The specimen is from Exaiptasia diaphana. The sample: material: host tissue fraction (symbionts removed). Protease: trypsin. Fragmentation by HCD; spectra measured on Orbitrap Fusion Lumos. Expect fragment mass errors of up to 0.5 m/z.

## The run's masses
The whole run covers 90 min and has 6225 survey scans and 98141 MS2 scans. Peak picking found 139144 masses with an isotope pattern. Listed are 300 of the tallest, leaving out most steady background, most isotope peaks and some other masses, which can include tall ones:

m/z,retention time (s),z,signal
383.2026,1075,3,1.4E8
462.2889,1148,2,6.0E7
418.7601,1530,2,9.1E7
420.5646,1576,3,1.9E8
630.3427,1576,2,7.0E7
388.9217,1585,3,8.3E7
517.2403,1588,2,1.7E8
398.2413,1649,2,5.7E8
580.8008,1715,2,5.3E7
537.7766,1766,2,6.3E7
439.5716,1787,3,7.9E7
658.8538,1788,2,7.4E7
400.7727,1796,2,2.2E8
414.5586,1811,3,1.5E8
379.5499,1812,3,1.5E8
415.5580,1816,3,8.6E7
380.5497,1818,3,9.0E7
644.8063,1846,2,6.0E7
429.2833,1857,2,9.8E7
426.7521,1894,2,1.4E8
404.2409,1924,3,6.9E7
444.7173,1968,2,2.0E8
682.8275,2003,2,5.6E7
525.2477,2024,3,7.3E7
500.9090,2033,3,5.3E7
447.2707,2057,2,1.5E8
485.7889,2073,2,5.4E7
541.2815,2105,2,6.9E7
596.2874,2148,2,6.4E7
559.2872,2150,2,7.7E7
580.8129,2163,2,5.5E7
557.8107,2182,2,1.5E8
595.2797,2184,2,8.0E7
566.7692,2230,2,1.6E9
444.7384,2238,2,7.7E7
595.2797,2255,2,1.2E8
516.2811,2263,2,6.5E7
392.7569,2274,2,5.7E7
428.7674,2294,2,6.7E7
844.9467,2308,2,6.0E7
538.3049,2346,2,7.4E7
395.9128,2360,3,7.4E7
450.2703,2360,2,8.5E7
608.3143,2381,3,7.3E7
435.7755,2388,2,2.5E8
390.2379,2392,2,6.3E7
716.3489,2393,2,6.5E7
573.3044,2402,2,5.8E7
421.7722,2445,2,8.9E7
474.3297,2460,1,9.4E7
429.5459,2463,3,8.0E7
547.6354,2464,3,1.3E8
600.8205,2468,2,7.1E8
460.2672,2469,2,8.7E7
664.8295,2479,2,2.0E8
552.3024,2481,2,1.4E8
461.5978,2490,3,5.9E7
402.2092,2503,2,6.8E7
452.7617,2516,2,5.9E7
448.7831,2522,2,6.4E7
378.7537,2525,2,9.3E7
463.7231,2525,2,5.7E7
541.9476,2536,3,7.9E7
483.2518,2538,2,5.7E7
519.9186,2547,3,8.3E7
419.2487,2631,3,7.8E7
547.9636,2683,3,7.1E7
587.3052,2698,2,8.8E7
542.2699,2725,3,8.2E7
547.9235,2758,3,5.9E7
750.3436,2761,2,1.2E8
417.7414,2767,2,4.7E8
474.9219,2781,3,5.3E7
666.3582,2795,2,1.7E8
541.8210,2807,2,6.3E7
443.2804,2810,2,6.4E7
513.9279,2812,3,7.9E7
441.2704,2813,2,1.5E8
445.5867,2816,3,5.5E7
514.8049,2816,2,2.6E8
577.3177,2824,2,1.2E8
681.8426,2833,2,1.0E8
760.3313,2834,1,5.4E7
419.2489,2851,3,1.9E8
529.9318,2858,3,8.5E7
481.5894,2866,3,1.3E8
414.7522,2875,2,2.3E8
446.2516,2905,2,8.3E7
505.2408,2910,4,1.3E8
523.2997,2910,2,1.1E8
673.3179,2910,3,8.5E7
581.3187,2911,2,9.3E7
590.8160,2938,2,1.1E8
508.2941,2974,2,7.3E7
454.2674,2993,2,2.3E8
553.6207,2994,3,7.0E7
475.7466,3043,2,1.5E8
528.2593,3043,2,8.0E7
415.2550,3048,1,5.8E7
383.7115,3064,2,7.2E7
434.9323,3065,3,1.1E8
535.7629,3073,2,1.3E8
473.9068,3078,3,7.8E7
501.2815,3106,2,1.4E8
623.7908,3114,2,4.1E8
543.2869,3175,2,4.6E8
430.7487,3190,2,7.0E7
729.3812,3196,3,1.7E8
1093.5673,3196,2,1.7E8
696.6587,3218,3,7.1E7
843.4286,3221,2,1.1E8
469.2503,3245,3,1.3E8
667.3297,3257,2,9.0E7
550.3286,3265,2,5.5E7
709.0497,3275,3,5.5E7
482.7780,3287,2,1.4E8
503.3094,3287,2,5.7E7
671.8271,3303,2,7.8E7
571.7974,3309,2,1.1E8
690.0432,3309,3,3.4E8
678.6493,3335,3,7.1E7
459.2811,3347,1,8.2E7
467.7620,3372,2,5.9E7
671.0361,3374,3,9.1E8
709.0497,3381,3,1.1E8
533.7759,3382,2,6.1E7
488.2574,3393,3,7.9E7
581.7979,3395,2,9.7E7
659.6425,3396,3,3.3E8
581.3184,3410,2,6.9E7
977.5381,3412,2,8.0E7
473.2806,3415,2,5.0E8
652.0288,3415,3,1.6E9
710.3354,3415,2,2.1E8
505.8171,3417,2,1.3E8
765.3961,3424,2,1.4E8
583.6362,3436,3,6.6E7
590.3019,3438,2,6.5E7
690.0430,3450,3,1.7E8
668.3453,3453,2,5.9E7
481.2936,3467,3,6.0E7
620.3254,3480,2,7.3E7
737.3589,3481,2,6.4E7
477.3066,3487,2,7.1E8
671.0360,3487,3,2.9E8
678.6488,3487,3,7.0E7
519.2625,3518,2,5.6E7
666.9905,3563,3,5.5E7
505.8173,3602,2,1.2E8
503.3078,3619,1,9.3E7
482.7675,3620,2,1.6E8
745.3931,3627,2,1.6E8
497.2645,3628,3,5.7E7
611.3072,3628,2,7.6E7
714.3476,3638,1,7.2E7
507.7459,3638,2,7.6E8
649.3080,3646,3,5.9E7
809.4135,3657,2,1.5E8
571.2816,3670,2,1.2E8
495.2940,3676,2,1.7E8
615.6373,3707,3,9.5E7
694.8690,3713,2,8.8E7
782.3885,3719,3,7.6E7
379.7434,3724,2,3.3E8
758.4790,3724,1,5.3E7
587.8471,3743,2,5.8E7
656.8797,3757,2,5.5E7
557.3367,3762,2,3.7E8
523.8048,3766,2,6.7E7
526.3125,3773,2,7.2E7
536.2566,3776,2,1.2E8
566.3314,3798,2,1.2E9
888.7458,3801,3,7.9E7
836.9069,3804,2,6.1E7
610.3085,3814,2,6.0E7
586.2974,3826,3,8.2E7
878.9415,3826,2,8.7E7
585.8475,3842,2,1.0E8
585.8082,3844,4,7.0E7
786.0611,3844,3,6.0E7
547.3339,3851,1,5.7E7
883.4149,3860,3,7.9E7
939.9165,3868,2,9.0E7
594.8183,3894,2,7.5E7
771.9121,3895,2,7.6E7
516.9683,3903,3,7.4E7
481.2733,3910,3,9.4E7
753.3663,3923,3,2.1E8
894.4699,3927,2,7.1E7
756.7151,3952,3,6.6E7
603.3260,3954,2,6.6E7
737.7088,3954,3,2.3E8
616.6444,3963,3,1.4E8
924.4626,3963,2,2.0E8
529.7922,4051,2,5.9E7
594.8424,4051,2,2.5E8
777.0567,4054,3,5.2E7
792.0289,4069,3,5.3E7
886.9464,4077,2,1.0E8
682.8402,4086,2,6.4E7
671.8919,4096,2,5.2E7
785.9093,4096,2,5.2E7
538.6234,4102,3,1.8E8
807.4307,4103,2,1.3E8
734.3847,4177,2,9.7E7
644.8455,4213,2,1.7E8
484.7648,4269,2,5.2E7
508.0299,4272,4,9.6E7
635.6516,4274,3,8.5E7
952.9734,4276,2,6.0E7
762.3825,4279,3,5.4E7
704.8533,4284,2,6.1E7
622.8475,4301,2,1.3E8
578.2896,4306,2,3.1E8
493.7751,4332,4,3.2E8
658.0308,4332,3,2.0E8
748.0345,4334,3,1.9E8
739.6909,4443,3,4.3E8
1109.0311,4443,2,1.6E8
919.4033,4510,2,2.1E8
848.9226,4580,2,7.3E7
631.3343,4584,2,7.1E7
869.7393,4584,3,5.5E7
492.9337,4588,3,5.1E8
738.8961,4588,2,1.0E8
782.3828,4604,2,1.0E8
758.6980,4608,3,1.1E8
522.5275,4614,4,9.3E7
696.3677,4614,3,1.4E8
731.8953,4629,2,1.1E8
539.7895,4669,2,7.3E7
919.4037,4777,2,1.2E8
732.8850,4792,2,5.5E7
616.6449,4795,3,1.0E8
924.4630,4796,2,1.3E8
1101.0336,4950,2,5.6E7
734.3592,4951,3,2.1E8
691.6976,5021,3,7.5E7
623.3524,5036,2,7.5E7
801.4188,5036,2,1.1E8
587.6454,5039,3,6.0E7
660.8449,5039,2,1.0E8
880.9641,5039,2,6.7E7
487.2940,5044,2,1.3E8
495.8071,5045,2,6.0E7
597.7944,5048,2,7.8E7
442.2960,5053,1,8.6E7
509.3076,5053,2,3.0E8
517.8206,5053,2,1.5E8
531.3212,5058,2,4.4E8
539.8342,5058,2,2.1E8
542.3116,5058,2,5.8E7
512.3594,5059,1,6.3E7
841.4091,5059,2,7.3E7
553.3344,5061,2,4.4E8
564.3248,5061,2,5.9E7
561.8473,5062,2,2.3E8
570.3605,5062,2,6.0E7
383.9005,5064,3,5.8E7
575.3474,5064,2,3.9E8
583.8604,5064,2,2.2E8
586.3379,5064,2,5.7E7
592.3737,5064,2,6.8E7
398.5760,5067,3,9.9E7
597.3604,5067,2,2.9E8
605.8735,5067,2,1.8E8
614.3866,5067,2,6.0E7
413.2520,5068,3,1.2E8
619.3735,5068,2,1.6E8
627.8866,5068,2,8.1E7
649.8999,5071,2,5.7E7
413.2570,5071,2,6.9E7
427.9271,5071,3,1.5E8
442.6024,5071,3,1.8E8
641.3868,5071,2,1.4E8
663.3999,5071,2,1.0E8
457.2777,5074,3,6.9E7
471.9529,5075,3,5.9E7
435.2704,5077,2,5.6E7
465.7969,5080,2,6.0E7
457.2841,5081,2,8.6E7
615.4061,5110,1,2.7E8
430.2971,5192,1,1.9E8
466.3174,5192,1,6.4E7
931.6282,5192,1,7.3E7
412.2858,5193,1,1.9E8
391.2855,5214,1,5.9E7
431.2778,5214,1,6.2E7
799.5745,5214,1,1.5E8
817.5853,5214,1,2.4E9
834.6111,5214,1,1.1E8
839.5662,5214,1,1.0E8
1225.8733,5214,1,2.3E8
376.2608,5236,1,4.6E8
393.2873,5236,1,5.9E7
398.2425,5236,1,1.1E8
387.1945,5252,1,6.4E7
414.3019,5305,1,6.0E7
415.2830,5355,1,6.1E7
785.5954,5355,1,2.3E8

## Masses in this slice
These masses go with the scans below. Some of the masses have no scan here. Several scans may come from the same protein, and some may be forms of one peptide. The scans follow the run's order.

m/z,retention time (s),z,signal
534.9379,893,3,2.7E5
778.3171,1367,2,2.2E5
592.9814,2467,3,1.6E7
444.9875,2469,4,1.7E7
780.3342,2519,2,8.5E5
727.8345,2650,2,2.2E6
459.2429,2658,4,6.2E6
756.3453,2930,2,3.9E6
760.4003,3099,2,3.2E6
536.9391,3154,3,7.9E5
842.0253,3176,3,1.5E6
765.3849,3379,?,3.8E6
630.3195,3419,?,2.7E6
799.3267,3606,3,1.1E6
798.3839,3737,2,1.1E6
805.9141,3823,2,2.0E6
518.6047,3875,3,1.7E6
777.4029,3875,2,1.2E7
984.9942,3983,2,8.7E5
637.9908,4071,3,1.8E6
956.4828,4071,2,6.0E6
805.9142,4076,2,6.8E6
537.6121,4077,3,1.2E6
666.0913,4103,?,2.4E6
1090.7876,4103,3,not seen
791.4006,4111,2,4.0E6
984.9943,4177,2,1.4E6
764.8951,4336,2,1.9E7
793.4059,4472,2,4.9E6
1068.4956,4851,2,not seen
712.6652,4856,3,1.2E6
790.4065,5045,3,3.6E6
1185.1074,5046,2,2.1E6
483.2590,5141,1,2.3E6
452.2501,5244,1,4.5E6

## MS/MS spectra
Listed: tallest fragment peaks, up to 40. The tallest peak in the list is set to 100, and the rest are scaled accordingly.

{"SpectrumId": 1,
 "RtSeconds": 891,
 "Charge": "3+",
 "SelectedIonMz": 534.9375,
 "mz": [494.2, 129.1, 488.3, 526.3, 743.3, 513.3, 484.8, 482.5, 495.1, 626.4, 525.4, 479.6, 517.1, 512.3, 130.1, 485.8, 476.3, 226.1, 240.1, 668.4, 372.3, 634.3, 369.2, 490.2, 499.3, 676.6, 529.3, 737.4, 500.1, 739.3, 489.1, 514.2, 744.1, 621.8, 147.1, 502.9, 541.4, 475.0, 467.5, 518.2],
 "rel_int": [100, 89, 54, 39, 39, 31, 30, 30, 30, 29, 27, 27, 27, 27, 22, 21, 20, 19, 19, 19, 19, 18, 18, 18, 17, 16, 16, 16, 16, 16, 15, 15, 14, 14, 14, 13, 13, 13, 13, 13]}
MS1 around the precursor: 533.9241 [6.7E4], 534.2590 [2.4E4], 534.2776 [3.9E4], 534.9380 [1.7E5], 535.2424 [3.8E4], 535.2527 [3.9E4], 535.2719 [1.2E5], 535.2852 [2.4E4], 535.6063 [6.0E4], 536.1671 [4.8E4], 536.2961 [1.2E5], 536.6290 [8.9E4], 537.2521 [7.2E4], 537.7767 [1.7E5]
Plausible peptides: unknown

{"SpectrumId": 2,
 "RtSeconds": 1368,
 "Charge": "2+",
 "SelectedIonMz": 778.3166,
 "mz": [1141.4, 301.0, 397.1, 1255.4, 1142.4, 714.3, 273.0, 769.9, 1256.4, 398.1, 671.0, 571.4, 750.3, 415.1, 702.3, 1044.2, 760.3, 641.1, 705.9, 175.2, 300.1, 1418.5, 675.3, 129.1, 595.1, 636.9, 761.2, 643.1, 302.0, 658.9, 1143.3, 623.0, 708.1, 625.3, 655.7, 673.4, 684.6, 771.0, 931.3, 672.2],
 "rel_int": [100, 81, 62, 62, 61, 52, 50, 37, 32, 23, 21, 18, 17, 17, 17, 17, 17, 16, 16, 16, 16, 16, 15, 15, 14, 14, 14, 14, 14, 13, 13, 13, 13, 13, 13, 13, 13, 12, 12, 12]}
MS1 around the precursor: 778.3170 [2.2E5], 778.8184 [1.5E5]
Plausible peptides:
1. HYNPTNDEYSC(cam)R: secure, 99%
Source protein: Uncharacterized protein (A0A913XE27)
Peak labels: 175.2: y1, 273.0: a2, 301.0: b2, 397.1: b3-H2O, 415.1: b3, 571.4: y9²⁺, 595.1: b5-H2O, 714.3: y5, 1044.2: y8, 1141.4: y9, 1142.4: y9 13C, 1255.4: y10, 1256.4: y10 13C, 1418.5: y11

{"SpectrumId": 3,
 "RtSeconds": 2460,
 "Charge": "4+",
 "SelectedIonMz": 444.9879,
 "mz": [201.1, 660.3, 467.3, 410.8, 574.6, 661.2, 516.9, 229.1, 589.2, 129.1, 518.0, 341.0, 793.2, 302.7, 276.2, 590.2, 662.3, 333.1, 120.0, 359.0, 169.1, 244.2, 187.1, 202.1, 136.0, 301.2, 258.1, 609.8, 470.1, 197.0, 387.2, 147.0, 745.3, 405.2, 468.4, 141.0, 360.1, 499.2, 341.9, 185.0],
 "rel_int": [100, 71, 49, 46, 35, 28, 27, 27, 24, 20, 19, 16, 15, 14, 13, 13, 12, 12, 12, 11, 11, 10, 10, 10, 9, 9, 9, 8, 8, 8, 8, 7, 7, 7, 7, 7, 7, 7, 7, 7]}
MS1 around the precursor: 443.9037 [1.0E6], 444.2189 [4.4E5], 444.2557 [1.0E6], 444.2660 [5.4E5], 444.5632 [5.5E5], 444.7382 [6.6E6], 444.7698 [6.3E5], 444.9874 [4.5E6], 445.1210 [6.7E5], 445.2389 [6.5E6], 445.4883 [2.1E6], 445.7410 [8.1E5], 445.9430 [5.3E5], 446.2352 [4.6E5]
Plausible peptides:
1. FKPVSADVITDRDTGR: secure, 99%
Source protein: RRM domain-containing protein (A0A913XN93)
Peak labels: 120.0: imm. F, 187.1: b3²⁺, 258.1: b2-H2O, 276.2: b2, 302.7: y5²⁺, 333.1: y3, 410.8: y7²⁺, 467.3: y8²⁺, 516.9: y9²⁺, 574.6: y10²⁺, 609.8: y11²⁺, 745.3: b7

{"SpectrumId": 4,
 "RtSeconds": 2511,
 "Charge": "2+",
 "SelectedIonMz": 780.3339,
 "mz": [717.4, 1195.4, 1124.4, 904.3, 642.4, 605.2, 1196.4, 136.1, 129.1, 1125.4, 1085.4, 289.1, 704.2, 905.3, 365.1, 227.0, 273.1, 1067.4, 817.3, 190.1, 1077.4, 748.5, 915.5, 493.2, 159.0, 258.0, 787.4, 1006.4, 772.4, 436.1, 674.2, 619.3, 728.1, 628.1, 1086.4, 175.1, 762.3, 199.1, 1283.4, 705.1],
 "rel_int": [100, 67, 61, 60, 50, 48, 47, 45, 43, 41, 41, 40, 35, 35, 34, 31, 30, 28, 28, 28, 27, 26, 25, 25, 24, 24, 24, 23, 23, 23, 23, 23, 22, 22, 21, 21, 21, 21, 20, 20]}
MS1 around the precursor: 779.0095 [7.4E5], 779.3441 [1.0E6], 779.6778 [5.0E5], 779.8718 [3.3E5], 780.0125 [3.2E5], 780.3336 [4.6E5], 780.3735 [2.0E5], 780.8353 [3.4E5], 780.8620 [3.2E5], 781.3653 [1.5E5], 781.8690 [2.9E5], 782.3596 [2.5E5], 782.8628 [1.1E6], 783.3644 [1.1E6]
Plausible peptides:
1. (cam)-C(cam)M(ox)AGYSLVSNDNR: probable, 90%
Source protein: Uncharacterized protein (A0A913XE27)
Peak labels: 136.1: imm. Y, 175.1: y1, 190.1: a1, 289.1: y2, 365.1: b2, 436.1: b3, 493.2: b4, 605.2: y5, 628.1: a5, 704.2: y6, 705.1: y6 13C, 817.3: y7, 904.3: y8, 905.3: y8 13C, 1067.4: y9, 1124.4: y10, 1125.4: y10 13C, 1195.4: y11, 1196.4: y11 13C

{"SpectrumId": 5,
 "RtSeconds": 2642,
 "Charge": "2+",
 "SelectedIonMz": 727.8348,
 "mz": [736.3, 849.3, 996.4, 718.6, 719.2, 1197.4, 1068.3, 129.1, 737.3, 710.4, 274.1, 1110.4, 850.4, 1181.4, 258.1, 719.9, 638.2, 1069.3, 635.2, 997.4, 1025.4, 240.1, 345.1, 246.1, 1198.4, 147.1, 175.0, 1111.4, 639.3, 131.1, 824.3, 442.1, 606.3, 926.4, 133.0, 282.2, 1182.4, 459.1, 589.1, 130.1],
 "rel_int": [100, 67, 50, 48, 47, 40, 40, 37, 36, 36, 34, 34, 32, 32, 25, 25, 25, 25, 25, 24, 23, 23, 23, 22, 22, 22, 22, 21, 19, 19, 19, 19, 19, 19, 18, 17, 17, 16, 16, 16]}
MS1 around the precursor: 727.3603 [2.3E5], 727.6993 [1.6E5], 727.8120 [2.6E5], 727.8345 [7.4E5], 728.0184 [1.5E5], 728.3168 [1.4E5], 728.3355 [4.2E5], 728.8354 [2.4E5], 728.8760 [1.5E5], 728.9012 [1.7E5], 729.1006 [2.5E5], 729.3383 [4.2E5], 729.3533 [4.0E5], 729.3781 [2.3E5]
Plausible peptides:
1. C(cam)PSNFITTETER: secure, 99%
Source protein: Uncharacterized protein (A0A913XE27)
Peak labels: 133.0: a1, 175.0: y1, 240.1: b2-H2O, 258.1: b2, 345.1: b3, 442.1: b4-NH3, 459.1: b4, 589.1: b5-NH3, 606.3: b5, 635.2: y5, 718.6: parent-H2O²⁺, 736.3: y6, 737.3: y6 13C, 849.3: y7, 850.4: y7 13C, 996.4: y8, 997.4: y8 13C, 1110.4: y9, 1111.4: y9 13C, 1197.4: y10, 1198.4: y10 13C

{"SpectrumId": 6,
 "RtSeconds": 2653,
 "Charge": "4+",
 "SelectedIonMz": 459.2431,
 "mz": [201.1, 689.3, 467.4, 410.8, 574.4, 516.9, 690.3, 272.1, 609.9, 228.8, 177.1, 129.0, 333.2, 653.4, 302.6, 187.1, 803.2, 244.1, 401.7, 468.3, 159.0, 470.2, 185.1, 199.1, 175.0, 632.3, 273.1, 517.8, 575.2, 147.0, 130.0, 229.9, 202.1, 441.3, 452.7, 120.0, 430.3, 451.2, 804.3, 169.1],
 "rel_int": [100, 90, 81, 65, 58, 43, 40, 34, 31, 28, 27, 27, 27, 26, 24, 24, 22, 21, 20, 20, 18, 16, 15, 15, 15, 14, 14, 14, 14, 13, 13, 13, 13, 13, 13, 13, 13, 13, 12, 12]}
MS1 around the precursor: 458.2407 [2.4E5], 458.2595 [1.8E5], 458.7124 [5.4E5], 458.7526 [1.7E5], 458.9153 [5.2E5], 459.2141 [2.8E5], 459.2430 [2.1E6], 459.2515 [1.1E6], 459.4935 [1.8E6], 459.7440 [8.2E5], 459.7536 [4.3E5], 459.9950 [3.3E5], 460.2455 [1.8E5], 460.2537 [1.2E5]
Against scan 3, the neutral mass is about 57.02 Da heavier. Recurring here: scan 3's y5²⁺, y7²⁺, y8²⁺, y9²⁺, y10²⁺ and y11²⁺.
Plausible peptides:
1. (cam)-FKPVSADVITDRDTGR: uncertain, 60%
2. something unlisted: uncertain, 40%
Source protein: RRM domain-containing protein (A0A913XN93), if the peptide is right
Peak labels: 120.0: imm. F, 175.0: y1, 177.1: a1, 302.6: y5²⁺, 333.2: y3 or b2, 401.7: b7²⁺, 410.8: y7²⁺, 430.3: b3, 451.2: b8²⁺, 467.4: y8²⁺, 516.9: y9²⁺, 574.4: y10²⁺, 609.9: y11²⁺, 653.4: y12²⁺

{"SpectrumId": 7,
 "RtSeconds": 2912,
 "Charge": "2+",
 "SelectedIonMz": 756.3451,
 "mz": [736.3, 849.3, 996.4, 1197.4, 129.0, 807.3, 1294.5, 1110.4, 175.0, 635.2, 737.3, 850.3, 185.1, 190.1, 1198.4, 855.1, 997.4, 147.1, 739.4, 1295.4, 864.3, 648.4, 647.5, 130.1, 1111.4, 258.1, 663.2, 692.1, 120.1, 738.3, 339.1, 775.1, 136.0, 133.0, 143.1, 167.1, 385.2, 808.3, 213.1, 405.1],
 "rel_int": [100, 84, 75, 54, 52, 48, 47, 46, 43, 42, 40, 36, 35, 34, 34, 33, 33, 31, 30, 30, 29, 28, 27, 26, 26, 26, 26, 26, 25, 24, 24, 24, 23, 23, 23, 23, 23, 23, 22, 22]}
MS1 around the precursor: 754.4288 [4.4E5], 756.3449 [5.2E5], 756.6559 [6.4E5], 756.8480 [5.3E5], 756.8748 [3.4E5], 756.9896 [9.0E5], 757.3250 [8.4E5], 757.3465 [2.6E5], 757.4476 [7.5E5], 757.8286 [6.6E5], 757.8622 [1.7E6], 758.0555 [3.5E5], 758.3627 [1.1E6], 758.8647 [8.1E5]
Compared with scan 5, the neutral mass is about 57.02 Da heavier. The peaks in common include scan 5's y1, y5, y6, y7, y8, y9 and y10. Moved by the same mass: scan 5's b5 to 663.2.
Plausible peptides:
1. (cam)-C(cam)PSNFITTETER: probable, 85%
2. something unlisted: outside chance, 15%
Source protein: Uncharacterized protein (A0A913XE27)
Peak labels: 120.1: imm. F, 175.0: y1, 190.1: a1, 405.1: y3, 635.2: y5, 663.2: b5, 736.3: y6, 737.3: y6 13C, 849.3: y7, 850.3: y7 13C, 996.4: y8, 997.4: y8 13C, 1110.4: y9, 1111.4: y9 13C, 1197.4: y10, 1198.4: y10 13C, 1294.5: y11, 1295.4: y11 13C

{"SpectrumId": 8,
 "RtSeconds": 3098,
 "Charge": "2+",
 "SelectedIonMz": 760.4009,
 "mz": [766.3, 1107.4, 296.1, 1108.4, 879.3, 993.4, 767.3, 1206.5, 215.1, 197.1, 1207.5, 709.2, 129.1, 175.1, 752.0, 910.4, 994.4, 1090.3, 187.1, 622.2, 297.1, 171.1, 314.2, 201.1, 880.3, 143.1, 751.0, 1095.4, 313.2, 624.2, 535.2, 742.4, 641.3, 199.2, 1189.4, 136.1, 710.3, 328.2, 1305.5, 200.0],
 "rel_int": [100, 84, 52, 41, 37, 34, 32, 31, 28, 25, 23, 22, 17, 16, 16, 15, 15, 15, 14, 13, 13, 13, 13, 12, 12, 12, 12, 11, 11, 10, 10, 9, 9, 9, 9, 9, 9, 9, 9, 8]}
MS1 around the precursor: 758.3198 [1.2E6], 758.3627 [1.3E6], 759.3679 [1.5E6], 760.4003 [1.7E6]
Plausible peptides:
1. ITVVNNLGSSSC(cam)LR: secure, 99%
Source protein: Uncharacterized protein (A0A913YL29)
Peak labels: 175.1: y1, 187.1: a2, 197.1: b2-H2O, 215.1: b2, 296.1: b3-H2O, 314.2: b3, 535.2: y4, 622.2: y5, 624.2: b6-NH3, 641.3: b6, 709.2: y6, 710.3: y6 13C, 766.3: y7, 767.3: y7 13C, 879.3: y8, 880.3: y8 13C, 993.4: y9, 994.4: y9 13C, 1090.3: y10-NH3, 1107.4: y10, 1108.4: y10 13C, 1189.4: y11-NH3, 1206.5: y11, 1207.5: y11 13C, 1305.5: y12

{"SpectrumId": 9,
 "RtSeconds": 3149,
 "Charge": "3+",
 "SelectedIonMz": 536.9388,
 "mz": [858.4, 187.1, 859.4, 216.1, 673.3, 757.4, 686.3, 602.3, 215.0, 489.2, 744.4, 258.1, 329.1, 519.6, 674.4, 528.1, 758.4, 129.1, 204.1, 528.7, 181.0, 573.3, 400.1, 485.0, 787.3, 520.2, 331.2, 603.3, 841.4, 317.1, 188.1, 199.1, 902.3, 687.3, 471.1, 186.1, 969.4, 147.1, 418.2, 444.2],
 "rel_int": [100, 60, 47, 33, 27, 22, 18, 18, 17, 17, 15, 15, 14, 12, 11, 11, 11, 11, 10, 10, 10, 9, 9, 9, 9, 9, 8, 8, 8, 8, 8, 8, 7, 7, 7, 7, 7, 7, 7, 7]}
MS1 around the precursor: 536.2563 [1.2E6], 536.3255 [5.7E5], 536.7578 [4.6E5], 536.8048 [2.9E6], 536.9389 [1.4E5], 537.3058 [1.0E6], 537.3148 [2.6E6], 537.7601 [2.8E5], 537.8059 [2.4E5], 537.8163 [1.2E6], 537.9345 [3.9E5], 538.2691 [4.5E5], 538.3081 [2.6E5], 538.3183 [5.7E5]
Plausible peptides:
1. AAVDQRFTSDSGGLGK: probable, 85%
2. something unlisted: outside chance, 15%
Source protein: Calcineurin-like phosphoesterase domain-containing protein (A0A913WQ71)
Peak labels: 129.1: y1-H2O, 147.1: y1, 186.1: y2-H2O, 187.1: y2-NH3, 204.1: y2, 216.1: y5²⁺, 329.1: a4, 485.0: y10²⁺, 489.2: b9²⁺

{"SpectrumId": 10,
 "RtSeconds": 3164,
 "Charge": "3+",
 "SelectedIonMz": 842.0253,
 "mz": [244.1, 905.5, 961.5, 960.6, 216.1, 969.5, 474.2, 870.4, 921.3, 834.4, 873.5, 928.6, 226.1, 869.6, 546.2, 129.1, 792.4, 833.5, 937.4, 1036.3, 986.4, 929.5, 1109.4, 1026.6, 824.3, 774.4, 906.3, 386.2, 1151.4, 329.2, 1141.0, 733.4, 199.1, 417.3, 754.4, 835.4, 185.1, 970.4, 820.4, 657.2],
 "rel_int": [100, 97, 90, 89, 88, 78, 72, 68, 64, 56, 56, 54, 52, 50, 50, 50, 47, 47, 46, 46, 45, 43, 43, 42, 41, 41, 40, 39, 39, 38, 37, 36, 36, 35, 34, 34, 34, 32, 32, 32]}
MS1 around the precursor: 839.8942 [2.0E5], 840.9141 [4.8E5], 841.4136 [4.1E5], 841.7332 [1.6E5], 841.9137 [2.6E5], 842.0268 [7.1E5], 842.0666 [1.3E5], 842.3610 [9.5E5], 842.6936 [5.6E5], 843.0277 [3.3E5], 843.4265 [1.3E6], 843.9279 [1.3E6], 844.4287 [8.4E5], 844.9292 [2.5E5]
Plausible peptides:
1. NEDDIQAAC(cam)NELDDM(ox)EVENRK: secure, 99%
Source protein: RRM domain-containing protein (A0A913XN93)
Peak labels: 129.1: y1-H2O, 216.1: a2, 244.1: b2, 417.3: y3, 474.2: b4, 546.2: y4, 754.4: y12²⁺, 774.4: y6, 834.4: y13²⁺, 905.5: y15²⁺, 921.3: y7, 969.5: y16²⁺, 1036.3: y8, 1141.0: y19²⁺, 1151.4: y9

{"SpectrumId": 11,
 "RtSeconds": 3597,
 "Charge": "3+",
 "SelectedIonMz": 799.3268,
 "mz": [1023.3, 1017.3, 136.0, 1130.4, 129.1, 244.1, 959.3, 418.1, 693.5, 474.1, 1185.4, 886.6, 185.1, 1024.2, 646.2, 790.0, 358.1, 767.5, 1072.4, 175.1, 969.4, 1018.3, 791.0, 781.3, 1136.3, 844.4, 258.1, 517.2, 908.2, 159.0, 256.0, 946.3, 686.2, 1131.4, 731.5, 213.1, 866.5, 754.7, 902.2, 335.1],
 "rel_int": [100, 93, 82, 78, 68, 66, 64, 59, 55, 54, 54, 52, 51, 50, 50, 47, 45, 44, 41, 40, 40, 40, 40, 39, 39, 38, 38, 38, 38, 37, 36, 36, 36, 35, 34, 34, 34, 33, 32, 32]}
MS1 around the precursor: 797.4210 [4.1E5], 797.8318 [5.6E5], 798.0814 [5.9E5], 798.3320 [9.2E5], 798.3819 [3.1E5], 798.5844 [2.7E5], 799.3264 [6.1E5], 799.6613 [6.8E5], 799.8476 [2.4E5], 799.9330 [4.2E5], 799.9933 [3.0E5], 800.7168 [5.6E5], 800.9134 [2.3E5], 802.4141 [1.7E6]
Against scan 10, the neutral mass is about 128.10 Da lighter. The peaks in common include that scan's b2 and b4. Shifted by that mass: scan 10's y4 to 418.1 (y3 here), y6 to 646.2 (y5 here), y8 to 908.2 (y7 here), y9 to 1023.3 (y8 here).
Plausible peptides:
1. NEDDIQAAC(cam)NELDDM(ox)EVENR: secure, 99%
Source protein: RRM domain-containing protein (A0A913XN93)
Peak labels: 175.1: y1, 244.1: b2, 418.1: y3, 474.1: b4, 517.2: y4, 646.2: y5, 908.2: y7, 1017.3: b9, 1018.3: b9 13C, 1023.3: y8, 1024.2: y8 13C, 1136.3: y9

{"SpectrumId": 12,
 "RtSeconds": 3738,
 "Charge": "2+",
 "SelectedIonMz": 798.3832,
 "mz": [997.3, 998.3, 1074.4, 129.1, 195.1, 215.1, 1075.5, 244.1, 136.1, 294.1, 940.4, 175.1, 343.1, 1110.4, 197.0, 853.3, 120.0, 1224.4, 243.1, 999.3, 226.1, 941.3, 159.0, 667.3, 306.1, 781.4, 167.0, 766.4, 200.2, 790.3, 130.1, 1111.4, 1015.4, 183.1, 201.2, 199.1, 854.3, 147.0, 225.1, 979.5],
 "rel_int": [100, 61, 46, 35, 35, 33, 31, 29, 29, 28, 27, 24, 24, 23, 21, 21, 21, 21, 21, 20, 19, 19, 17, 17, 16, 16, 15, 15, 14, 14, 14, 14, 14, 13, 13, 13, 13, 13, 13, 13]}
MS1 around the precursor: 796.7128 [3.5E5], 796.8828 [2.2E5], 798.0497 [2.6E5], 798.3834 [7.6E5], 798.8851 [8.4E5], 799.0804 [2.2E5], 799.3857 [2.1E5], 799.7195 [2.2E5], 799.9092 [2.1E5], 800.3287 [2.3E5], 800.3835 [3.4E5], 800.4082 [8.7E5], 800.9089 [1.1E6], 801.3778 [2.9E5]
Plausible peptides:
1. ELENLGSSVEEYAR: secure, 99%
Source protein: Ion transport domain-containing protein (A0A913YIW4)
Peak labels: 136.1: imm. Y, 175.1: y1, 215.1: a2, 225.1: b2-H2O, 226.1: b2-NH3, 243.1: b2, 667.3: y5, 766.4: y6, 790.3: parent-NH3²⁺, 853.3: y7, 854.3: y7 13C, 940.4: y8, 941.3: y8 13C, 979.5: y9-H2O, 997.3: y9, 998.3: y9 13C, 1110.4: y10, 1111.4: y10 13C, 1224.4: y11

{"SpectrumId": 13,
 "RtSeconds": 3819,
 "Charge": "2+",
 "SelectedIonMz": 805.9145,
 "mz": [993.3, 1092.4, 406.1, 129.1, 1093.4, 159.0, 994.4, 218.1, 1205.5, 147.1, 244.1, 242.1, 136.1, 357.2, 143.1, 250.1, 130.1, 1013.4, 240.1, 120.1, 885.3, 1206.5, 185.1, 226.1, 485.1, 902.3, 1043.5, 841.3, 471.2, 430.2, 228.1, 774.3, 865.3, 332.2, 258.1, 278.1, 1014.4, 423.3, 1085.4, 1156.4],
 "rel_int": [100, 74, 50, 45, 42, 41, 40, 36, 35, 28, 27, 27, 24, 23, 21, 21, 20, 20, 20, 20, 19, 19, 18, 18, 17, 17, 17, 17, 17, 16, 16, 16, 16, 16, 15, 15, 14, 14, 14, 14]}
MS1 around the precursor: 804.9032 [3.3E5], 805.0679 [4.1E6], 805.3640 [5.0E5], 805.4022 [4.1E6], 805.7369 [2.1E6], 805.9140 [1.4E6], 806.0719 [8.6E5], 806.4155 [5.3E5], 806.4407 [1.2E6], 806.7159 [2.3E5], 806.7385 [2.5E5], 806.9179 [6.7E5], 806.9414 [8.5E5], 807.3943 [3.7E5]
Plausible peptides:
1. NYQIVGAE(cam)VIYER: outside chance, 20%
2. NYQIVGAEVIYE(cam)R: outside chance, 15%
3. something unlisted: favoured, 65%
Localization is not certain.
Source protein: RRM domain-containing protein (A0A913XN93), if the peptide is right
Peak labels, taking the likeliest candidate: 136.1: imm. Y, 250.1: a2, 278.1: b2, 406.1: b3, 865.3: y6, 993.3: y8, 994.4: y8 13C, 1013.4: b9-H2O, 1092.4: y9, 1093.4: y9 13C, 1205.5: y10, 1206.5: y10 13C

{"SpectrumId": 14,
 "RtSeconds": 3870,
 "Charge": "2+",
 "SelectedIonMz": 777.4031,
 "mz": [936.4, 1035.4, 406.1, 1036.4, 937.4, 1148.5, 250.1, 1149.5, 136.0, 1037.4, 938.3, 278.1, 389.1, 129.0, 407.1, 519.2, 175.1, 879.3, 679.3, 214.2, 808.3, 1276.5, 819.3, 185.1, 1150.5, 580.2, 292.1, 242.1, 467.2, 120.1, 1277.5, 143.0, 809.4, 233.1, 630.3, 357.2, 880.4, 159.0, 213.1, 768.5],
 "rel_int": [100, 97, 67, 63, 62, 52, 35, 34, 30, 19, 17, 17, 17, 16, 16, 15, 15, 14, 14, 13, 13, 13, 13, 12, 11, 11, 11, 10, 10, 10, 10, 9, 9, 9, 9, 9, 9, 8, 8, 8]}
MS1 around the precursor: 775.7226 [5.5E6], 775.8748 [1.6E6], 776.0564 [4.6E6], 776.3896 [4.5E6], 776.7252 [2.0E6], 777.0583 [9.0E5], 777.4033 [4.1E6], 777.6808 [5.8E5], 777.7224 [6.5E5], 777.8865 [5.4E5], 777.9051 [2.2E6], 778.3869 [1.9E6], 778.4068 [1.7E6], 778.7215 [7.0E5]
Plausible peptides:
1. NYQIVGAEVIYER: secure, 99%
Source protein: RRM domain-containing protein (A0A913XN93)
Peak labels: 136.0: imm. Y, 175.1: y1, 250.1: a2, 278.1: b2, 389.1: b3-NH3, 406.1: b3, 407.1: b3 13C, 467.2: y3, 519.2: b4, 580.2: y4, 679.3: y5, 768.5: parent-H2O²⁺, 808.3: y6, 879.3: y7, 880.4: y7 13C, 936.4: y8, 937.4: y8 13C, 1035.4: y9, 1036.4: y9 13C, 1148.5: y10, 1149.5: y10 13C, 1276.5: y11, 1277.5: y11 13C

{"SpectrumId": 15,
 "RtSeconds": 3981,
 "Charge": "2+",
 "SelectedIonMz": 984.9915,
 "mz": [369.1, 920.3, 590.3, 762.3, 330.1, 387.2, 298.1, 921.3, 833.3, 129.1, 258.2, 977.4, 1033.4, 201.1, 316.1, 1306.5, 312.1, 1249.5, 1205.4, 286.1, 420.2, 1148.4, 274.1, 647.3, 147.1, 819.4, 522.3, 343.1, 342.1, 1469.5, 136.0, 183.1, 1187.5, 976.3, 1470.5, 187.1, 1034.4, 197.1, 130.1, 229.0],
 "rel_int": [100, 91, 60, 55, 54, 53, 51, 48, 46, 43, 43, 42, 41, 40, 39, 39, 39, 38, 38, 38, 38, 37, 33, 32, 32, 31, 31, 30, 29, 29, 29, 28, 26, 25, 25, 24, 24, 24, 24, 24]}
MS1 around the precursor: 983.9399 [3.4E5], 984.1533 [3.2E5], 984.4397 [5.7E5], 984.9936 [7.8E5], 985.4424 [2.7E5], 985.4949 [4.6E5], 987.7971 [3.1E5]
Plausible peptides:
1. LTDLGYTD(cam)LSAGDGLTATK: outside chance, 35%
2. LTD(cam)LGYTDLSAGDGLTATK: outside chance, 35%
3. something unlisted: outside chance, 30%
Localization is not certain.
Source protein: Ammonium transporter AmtB-like domain-containing protein (A0A913X9B3), if the peptide is right
Peak labels, taking the likeliest candidate: 129.1: y1-H2O, 136.0: imm. Y, 147.1: y1, 187.1: a2, 197.1: b2-H2O, 312.1: b3-H2O, 330.1: b3, 420.2: y4, 590.3: y6, 762.3: y8, 833.3: y9, 920.3: y10, 921.3: y10 13C, 1033.4: y11, 1034.4: y11 13C, 1187.5: y12-H2O, 1205.4: y12, 1306.5: y13, 1469.5: y14, 1470.5: y14 13C

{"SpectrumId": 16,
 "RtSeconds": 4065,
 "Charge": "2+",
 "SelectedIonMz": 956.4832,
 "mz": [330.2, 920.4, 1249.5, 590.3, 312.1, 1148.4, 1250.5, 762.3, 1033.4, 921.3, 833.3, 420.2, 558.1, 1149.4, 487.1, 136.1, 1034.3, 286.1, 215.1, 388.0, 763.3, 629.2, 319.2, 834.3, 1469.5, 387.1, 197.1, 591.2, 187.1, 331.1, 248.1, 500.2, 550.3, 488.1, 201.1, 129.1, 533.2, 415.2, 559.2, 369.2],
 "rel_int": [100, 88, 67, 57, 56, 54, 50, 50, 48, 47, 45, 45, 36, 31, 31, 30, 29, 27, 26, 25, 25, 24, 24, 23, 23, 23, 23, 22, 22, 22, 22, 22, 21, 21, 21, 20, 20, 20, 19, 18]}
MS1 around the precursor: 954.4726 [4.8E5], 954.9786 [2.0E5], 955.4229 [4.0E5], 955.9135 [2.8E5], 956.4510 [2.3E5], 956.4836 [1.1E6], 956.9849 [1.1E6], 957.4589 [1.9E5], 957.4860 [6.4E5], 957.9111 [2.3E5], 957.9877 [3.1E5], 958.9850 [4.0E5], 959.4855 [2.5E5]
Plausible peptides:
1. LTDLGYTDLSAGDGLTATK: secure, 99%
Source protein: Ammonium transporter AmtB-like domain-containing protein (A0A913X9B3)
Peak labels: 129.1: y1-H2O, 136.1: imm. Y, 187.1: a2, 197.1: b2-H2O, 215.1: b2, 248.1: y2, 312.1: b3-H2O, 319.2: y3, 330.2: b3, 415.2: a4, 420.2: y4, 500.2: b5, 533.2: y5, 590.3: y6, 591.2: y6 13C, 762.3: y8, 763.3: y8 13C, 833.3: y9, 834.3: y9 13C, 920.4: y10, 921.3: y10 13C, 1033.4: y11, 1034.3: y11 13C, 1148.4: y12, 1149.4: y12 13C, 1249.5: y13, 1250.5: y13 13C, 1469.5: y15

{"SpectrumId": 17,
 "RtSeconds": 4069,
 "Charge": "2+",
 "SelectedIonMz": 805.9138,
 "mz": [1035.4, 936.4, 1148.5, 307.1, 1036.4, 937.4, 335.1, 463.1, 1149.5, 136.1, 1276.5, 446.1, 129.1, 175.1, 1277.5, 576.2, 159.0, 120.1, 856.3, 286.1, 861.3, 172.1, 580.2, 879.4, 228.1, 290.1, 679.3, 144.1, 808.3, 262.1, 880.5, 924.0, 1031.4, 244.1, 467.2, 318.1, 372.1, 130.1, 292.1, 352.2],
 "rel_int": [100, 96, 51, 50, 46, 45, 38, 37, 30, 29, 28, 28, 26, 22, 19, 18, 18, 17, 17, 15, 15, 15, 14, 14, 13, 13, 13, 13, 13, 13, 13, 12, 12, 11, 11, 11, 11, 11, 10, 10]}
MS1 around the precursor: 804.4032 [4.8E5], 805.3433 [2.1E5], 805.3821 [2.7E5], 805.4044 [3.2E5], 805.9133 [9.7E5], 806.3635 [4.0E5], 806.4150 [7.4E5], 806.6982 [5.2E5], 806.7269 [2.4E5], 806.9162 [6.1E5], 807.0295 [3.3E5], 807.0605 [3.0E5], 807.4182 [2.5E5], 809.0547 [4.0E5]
Against scan 14, the neutral mass is about 57.02 Da heavier. Shared peaks include scan 14's y4, y5, y6, y7, y8, y9, y10 and y11. Moved by the same mass: scan 14's b2 to 335.1, b3 to 463.1, b4 to 576.2.
Plausible peptides:
1. (cam)-NYQIVGAEVIYER: probable, 85%
2. something unlisted: outside chance, 15%
Source protein: RRM domain-containing protein (A0A913XN93)
Peak labels: 136.1: imm. Y, 144.1: a1, 172.1: b1, 175.1: y1, 286.1: y2-H2O, 307.1: a2, 318.1: b2-NH3, 335.1: b2, 446.1: b3-NH3, 463.1: b3, 467.2: y3, 576.2: b4, 580.2: y4, 679.3: y5, 808.3: y6, 861.3: y7-H2O, 879.4: y7, 936.4: y8, 937.4: y8 13C, 1031.4: b9, 1035.4: y9, 1036.4: y9 13C, 1148.5: y10, 1149.5: y10 13C, 1276.5: y11, 1277.5: y11 13C

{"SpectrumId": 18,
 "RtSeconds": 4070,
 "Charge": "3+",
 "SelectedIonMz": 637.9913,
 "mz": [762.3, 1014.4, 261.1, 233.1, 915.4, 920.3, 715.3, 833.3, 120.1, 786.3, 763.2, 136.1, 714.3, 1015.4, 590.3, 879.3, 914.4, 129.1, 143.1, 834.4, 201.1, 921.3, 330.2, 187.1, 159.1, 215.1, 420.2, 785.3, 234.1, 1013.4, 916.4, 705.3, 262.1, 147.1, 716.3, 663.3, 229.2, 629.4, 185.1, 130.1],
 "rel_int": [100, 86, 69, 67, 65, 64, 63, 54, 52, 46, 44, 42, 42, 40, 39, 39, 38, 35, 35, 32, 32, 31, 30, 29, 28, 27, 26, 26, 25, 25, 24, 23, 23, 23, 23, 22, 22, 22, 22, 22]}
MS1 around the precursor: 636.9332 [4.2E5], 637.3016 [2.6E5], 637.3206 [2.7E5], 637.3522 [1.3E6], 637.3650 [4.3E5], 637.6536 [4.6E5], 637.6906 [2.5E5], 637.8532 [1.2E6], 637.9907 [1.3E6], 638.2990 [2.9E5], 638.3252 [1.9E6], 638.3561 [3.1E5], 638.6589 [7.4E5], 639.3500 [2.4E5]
The same neutral mass as scan 16, at another charge and at about the same time. Shared peaks include that scan's b2, b3, y4, y6, y8, y9 and y10.
Plausible peptides:
1. LTDLGYTDLSAGDGLTATK: secure, 99%
Source protein: Ammonium transporter AmtB-like domain-containing protein (A0A913X9B3)
Peak labels: 129.1: y1-H2O, 136.1: imm. Y, 147.1: y1, 187.1: a2, 215.1: b2, 330.2: b3, 420.2: y4, 590.3: y6, 663.3: b6, 705.3: y7, 762.3: y8, 763.2: y8 13C, 833.3: y9, 834.4: y9 13C, 879.3: b8, 920.3: y10, 921.3: y10 13C

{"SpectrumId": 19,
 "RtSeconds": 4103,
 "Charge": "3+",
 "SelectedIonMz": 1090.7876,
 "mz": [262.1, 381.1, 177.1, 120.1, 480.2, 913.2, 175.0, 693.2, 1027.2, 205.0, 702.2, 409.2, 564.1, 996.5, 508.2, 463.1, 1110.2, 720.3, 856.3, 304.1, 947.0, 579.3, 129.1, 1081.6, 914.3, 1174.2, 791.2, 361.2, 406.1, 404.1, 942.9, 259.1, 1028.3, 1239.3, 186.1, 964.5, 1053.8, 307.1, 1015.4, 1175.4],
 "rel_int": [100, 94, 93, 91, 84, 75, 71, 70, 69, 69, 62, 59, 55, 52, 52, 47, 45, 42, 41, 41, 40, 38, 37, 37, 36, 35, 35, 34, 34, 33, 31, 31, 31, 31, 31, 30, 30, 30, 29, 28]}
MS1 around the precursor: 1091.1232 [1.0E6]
Plausible peptides:
1. GFGFVVLNSQDDVKDAC(cam)DEM(ox)NGYEC(cam)NDR: secure, 99%
Source protein: RRM domain-containing protein (A0A913XN93)
Peak labels: 120.1: imm. F, 175.0: y1, 177.1: a2, 205.0: b2, 262.1: b3, 404.1: y3, 409.2: b4, 508.2: b5, 564.1: y4, 693.2: y5, 720.3: b7, 856.3: y6, 913.2: y7, 914.3: y7 13C, 947.0: y15²⁺, 996.5: y16²⁺, 1027.2: y8, 1028.3: y8 13C, 1053.8: y17²⁺, 1174.2: y9

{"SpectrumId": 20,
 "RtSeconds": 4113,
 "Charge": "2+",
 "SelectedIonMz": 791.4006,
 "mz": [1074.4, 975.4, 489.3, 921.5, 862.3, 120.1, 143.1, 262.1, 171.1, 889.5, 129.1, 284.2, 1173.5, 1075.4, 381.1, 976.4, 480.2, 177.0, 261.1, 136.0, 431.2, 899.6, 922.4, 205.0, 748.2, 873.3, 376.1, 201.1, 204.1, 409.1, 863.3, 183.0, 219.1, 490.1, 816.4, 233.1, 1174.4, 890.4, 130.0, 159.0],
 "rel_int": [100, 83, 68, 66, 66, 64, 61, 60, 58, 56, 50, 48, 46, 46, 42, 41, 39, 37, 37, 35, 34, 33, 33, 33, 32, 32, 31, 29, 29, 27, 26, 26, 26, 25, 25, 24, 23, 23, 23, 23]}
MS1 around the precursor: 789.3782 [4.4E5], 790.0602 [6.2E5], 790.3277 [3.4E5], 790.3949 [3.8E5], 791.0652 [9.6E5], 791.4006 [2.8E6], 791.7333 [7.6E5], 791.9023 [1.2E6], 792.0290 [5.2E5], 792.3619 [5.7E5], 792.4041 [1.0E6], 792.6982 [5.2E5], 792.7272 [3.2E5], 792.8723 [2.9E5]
Plausible peptides:
1. GFGFVVLNSQDD(cam)VK: uncertain, 40%
2. GFGFVVLNSQD(cam)DVK: outside chance, 35%
3. something unlisted: outside chance, 25%
Localization is not certain.
Source protein: RRM domain-containing protein (A0A913XN93), if the peptide is right
Peak labels, taking the likeliest candidate: 120.1: imm. F, 129.1: y1-H2O, 177.0: a2, 205.0: b2, 262.1: b3, 381.1: a4, 409.1: b4, 480.2: a5, 748.2: y6, 816.4: b8-H2O, 862.3: y7, 863.3: y7 13C, 921.5: b9, 922.4: b9 13C, 975.4: y8, 976.4: y8 13C, 1074.4: y9, 1075.4: y9 13C, 1173.5: y10, 1174.4: y10 13C

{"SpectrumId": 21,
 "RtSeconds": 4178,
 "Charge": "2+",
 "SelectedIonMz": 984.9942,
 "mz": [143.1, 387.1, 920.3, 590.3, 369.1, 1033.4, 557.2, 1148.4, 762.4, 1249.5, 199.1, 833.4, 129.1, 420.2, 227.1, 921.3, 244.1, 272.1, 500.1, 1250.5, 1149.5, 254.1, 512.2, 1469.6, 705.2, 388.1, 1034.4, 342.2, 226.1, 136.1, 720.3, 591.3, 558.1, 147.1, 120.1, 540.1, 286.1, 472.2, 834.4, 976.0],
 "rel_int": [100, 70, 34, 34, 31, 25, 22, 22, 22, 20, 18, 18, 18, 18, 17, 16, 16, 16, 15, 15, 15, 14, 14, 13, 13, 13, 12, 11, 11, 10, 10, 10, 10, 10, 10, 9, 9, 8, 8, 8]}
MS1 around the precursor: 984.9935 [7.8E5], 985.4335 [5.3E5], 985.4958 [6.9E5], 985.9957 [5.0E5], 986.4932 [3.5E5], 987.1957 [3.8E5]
Relative to scan 18, this peptide measures about 57.02 Da heavier. Recurring here: that scan's y1, y4, y6, y7, y8, y9 and y10. Shifted by that mass: scan 18's b2 to 272.1, b3 to 387.1, b6 to 720.3.
Plausible peptides:
1. (cam)-LTDLGYTDLSAGDGLTATK: favoured, 70%
2. something unlisted: outside chance, 30%
Source protein: Ammonium transporter AmtB-like domain-containing protein (A0A913X9B3), if the peptide is right
Peak labels: 129.1: y1-H2O, 136.1: imm. Y, 143.1: a1, 147.1: y1, 244.1: a2, 254.1: b2-H2O, 272.1: b2, 369.1: b3-H2O, 387.1: b3, 388.1: b3 13C, 420.2: y4, 472.2: a4, 500.1: b4, 557.2: b5, 558.1: b5 13C, 590.3: y6, 591.3: y6 13C, 705.2: y7, 720.3: b6, 762.4: y8, 833.4: y9, 834.4: y9 13C, 920.3: y10, 921.3: y10 13C, 976.0: parent-H2O²⁺, 1033.4: y11, 1034.4: y11 13C, 1148.4: y12, 1149.5: y12 13C, 1249.5: y13, 1250.5: y13 13C, 1469.6: y15

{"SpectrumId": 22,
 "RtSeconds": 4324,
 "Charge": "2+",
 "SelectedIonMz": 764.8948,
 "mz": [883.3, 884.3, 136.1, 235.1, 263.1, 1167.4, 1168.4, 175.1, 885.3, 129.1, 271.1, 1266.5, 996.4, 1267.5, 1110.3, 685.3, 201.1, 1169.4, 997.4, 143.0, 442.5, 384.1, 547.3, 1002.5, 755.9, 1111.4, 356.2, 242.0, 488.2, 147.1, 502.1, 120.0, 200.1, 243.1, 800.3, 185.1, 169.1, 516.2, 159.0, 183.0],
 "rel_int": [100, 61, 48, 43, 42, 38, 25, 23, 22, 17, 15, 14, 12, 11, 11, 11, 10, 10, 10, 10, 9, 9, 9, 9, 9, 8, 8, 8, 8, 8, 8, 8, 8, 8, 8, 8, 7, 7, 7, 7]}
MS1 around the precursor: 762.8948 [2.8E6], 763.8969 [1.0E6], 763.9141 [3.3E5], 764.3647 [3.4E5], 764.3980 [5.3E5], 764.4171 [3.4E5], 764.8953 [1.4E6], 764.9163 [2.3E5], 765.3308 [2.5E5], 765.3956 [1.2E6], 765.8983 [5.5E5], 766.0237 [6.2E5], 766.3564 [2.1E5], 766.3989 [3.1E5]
Plausible peptides:
1. VYVGNLPYSFVDR: secure, 99%
Source protein: RRM domain-containing protein (A0A913XN93)
Peak labels: 120.0: imm. F, 136.1: imm. Y, 175.1: y1, 235.1: a2, 263.1: b2, 516.2: b5-NH3, 755.9: parent-H2O²⁺, 883.3: y7, 884.3: y7 13C, 996.4: y8, 997.4: y8 13C, 1110.3: y9, 1111.4: y9 13C, 1167.4: y10, 1168.4: y10 13C, 1266.5: y11, 1267.5: y11 13C

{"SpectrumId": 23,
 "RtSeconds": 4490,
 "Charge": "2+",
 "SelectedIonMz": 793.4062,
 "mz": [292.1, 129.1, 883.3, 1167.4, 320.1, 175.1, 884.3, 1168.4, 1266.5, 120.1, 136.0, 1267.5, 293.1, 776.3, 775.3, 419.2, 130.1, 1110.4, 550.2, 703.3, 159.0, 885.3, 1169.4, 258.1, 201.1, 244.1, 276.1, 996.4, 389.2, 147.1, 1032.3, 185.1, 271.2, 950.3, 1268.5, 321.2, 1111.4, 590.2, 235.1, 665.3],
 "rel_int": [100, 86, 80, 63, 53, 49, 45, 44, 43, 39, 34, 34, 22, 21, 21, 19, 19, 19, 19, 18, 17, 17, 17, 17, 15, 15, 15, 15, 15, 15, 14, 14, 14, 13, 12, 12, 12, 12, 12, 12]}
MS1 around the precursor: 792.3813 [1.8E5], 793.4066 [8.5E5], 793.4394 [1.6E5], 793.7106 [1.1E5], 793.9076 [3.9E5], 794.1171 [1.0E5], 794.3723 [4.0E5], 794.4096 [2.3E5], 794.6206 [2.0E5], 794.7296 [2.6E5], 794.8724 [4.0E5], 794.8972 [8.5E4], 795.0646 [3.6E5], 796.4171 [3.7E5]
Relative to scan 22, this peptide measures about 57.02 Da heavier. Shared peaks include scan 22's y1, y7, y8, y9, y10 and y11. Shifted by that mass: scan 22's b2 to 320.1.
Plausible peptides:
1. (cam)-VYVGNLPYSFVDR: uncertain, 60%
2. something unlisted: uncertain, 40%
Source protein: RRM domain-containing protein (A0A913XN93), if the peptide is right
Peak labels: 120.1: imm. F, 129.1: a1, 136.0: imm. Y, 175.1: y1, 292.1: a2, 320.1: b2, 389.2: y3, 419.2: b3, 590.2: b5, 703.3: b6, 883.3: y7, 884.3: y7 13C, 996.4: y8, 1032.3: b9-H2O, 1110.4: y9, 1111.4: y9 13C, 1167.4: y10, 1168.4: y10 13C, 1266.5: y11, 1267.5: y11 13C

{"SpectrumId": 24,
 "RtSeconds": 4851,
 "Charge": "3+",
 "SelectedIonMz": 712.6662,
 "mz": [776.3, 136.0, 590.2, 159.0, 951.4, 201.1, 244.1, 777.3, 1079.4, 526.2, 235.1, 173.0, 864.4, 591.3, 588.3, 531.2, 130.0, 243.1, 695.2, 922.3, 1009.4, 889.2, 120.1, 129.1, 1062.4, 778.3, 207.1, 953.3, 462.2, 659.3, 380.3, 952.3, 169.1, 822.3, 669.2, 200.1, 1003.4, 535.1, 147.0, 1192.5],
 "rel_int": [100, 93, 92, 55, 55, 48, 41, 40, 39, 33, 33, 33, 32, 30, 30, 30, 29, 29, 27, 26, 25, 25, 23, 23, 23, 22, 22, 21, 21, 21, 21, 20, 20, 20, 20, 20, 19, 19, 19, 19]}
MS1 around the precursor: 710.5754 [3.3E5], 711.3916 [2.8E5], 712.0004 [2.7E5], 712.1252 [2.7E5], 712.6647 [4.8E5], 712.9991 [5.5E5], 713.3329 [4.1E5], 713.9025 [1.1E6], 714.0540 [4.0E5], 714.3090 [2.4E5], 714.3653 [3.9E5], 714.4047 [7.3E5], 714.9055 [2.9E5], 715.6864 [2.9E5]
Plausible peptides:
1. AETYGYDGLYNIWGAM(ox)APK: secure, 99%
Source protein: Ammonium transporter AmtB-like domain-containing protein (A0A913X9B3)
Peak labels: 129.1: y1-H2O, 130.0: y1-NH3, 136.0: imm. Y, 147.0: y1, 159.0: imm. W, 173.0: a2, 201.1: b2, 244.1: y2, 462.2: y4, 590.2: y6, 591.3: y6 13C, 669.2: y12²⁺, 776.3: y7, 777.3: y7 13C, 889.2: y8, 1003.4: y9

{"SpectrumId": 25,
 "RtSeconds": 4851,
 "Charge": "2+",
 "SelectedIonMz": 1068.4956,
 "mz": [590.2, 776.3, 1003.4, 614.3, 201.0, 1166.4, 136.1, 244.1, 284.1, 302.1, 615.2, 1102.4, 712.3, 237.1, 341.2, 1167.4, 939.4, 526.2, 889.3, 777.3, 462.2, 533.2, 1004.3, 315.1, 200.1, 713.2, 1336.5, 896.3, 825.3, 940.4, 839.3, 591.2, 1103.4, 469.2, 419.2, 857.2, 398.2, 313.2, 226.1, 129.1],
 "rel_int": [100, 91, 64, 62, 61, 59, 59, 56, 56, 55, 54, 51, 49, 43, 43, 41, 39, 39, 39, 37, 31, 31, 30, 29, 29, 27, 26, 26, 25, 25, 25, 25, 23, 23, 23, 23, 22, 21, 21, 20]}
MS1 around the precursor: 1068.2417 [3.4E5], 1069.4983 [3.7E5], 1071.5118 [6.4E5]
Same neutral mass as scan 24, at another charge and at about the same time. The peaks in common include scan 24's b2, y2, y4, y6, y7, y8 and y9.
Plausible peptides:
1. AETYGYDGLYNIWGAM(ox)APK: secure, 99%
Source protein: Ammonium transporter AmtB-like domain-containing protein (A0A913X9B3)
Peak labels: 129.1: y1-H2O, 136.1: imm. Y, 201.0: b2, 226.1: y2-H2O, 244.1: y2, 284.1: b3-H2O, 302.1: b3, 315.1: y3, 462.2: y4, 533.2: y5, 590.2: y6, 591.2: y6 13C, 776.3: y7, 777.3: y7 13C, 839.3: b8-H2O, 857.2: b8, 889.3: y8, 1003.4: y9, 1004.3: y9 13C, 1166.4: y10, 1167.4: y10 13C, 1336.5: y12

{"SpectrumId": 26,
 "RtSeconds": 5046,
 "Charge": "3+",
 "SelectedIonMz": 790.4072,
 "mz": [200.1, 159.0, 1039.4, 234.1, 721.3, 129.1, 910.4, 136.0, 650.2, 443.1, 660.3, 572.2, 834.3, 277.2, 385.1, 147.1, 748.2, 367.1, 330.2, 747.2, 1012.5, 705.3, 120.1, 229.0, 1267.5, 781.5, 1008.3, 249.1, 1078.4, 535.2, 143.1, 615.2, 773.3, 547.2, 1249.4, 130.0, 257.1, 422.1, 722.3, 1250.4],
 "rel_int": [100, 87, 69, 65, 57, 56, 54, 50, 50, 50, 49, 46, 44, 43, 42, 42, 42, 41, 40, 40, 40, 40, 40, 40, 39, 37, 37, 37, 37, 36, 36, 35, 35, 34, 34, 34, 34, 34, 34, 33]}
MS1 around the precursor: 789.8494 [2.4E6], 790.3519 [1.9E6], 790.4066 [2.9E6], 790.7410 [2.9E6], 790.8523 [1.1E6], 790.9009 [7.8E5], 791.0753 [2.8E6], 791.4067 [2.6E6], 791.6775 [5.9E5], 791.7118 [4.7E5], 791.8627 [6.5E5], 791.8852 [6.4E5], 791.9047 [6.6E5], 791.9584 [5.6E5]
Plausible peptides:
1. IYVGNLPYSIGNDELADLFQK: secure, 99%
Source protein: RRM domain-containing protein (A0A913XN93)
Peak labels: 120.1: imm. F, 129.1: y1-H2O, 136.0: imm. Y, 147.1: y1, 249.1: a2, 257.1: y2-H2O, 277.2: b2, 422.1: y3, 535.2: y4, 547.2: b5, 650.2: y5, 660.3: b6, 721.3: y6, 722.3: y6 13C, 834.3: y7, 1078.4: y9, 1249.4: y11, 1250.4: y11 13C

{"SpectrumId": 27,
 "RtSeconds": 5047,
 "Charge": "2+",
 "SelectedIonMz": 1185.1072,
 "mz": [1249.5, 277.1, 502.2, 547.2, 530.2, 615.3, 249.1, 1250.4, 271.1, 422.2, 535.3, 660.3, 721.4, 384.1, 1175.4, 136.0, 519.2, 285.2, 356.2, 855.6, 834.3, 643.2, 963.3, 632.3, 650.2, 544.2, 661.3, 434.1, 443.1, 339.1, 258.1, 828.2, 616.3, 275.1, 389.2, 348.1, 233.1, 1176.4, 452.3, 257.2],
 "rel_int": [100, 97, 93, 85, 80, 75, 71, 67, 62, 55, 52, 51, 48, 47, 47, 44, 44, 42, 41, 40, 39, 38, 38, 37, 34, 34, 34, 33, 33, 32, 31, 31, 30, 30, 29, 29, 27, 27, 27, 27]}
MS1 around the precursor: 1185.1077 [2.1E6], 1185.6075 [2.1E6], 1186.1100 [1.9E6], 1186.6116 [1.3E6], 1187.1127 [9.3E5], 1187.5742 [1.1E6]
The same neutral mass as scan 26, in a different charge state and at about the same time. The peaks in common include scan 26's b5, b6, y3, y4, y5, y6, y7 and y11.
Plausible peptides:
1. IYVGNLPYSIGNDELADLFQK: secure, 99%
Source protein: RRM domain-containing protein (A0A913XN93)
Peak labels: 136.0: imm. Y, 249.1: a2, 257.2: y2-H2O, 275.1: y2, 277.1: b2, 348.1: a3, 422.2: y3, 530.2: b5-NH3, 535.3: y4, 547.2: b5, 643.2: b6-NH3, 650.2: y5, 660.3: b6, 721.4: y6, 834.3: y7, 855.6: y15²⁺, 963.3: y8, 1249.5: y11, 1250.4: y11 13C

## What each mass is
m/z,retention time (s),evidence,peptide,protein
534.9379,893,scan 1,unlabelled,-
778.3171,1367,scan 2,HYNPTNDEYSC(cam)R,Uncharacterized protein (A0A913XE27)
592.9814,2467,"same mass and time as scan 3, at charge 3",FKPVSADVITDRDTGR,RRM domain-containing protein (A0A913XN93)
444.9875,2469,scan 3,FKPVSADVITDRDTGR,RRM domain-containing protein (A0A913XN93)
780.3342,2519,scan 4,(cam)-C(cam)M(ox)AGYSLVSNDNR,Uncharacterized protein (A0A913XE27)
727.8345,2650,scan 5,C(cam)PSNFITTETER,Uncharacterized protein (A0A913XE27)
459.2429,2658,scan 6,(cam)-FKPVSADVITDRDTGR (uncertain),"RRM domain-containing protein (A0A913XN93), if the peptide is right"
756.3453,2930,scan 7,(cam)-C(cam)PSNFITTETER,Uncharacterized protein (A0A913XE27)
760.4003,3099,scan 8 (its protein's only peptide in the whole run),ITVVNNLGSSSC(cam)LR,Uncharacterized protein (A0A913YL29) (rests on one peptide)
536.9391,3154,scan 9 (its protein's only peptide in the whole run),AAVDQRFTSDSGGLGK,Calcineurin-like phosphoesterase domain-containing protein (A0A913WQ71) (rests on one peptide)
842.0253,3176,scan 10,NEDDIQAAC(cam)NELDDM(ox)EVENRK,RRM domain-containing protein (A0A913XN93)
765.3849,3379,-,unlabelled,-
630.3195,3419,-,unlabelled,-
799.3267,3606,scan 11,NEDDIQAAC(cam)NELDDM(ox)EVENR,RRM domain-containing protein (A0A913XN93)
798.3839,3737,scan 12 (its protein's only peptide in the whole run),ELENLGSSVEEYAR,Ion transport domain-containing protein (A0A913YIW4) (rests on one peptide)
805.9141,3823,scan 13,NYQIVGAE(cam)VIYER (only a guess),"RRM domain-containing protein (A0A913XN93), if the peptide is right"
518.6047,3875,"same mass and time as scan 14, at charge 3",NYQIVGAEVIYER,RRM domain-containing protein (A0A913XN93)
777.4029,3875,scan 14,NYQIVGAEVIYER,RRM domain-containing protein (A0A913XN93)
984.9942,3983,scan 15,LTDLGYTD(cam)LSAGDGLTATK (only a guess),"Ammonium transporter AmtB-like domain-containing protein (A0A913X9B3), if the peptide is right"
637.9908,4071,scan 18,LTDLGYTDLSAGDGLTATK,Ammonium transporter AmtB-like domain-containing protein (A0A913X9B3)
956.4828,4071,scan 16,LTDLGYTDLSAGDGLTATK,Ammonium transporter AmtB-like domain-containing protein (A0A913X9B3)
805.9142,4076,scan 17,(cam)-NYQIVGAEVIYER,RRM domain-containing protein (A0A913XN93)
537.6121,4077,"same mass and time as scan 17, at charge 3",(cam)-NYQIVGAEVIYER,RRM domain-containing protein (A0A913XN93)
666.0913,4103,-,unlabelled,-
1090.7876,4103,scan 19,GFGFVVLNSQDDVKDAC(cam)DEM(ox)NGYEC(cam)NDR,RRM domain-containing protein (A0A913XN93)
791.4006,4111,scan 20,GFGFVVLNSQDD(cam)VK (only a guess),"RRM domain-containing protein (A0A913XN93), if the peptide is right"
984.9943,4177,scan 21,(cam)-LTDLGYTDLSAGDGLTATK (uncertain),"Ammonium transporter AmtB-like domain-containing protein (A0A913X9B3), if the peptide is right"
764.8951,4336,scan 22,VYVGNLPYSFVDR,RRM domain-containing protein (A0A913XN93)
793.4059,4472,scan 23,(cam)-VYVGNLPYSFVDR (uncertain),"RRM domain-containing protein (A0A913XN93), if the peptide is right"
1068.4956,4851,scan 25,AETYGYDGLYNIWGAM(ox)APK,Ammonium transporter AmtB-like domain-containing protein (A0A913X9B3)
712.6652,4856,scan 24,AETYGYDGLYNIWGAM(ox)APK,Ammonium transporter AmtB-like domain-containing protein (A0A913X9B3)
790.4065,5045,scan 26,IYVGNLPYSIGNDELADLFQK,RRM domain-containing protein (A0A913XN93)
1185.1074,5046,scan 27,IYVGNLPYSIGNDELADLFQK,RRM domain-containing protein (A0A913XN93)
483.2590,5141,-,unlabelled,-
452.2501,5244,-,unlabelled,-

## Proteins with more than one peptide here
- Scans 2, 4, 5 and 7: 3 peptides of Uncharacterized protein (A0A913XE27). These scans cover residues 68-79, 115-126 and 198-210 of its 221 residues.
- Scans 3, 10, 11, 14, 17, 19, 22, 26 and 27: 7 peptides of RRM domain-containing protein (A0A913XN93). These scans cover residues 8-20, 28-40, 56-76, 249-285 and 288-315 of its 407 residues. Scans 6, 13, 20 and 23 may belong here too.
- Scans 16, 18, 24 and 25: 2 peptides of Ammonium transporter AmtB-like domain-containing protein (A0A913X9B3). These scans cover residues 367-385 and 394-412 of its 494 residues. Scans 15 and 21 may belong here too.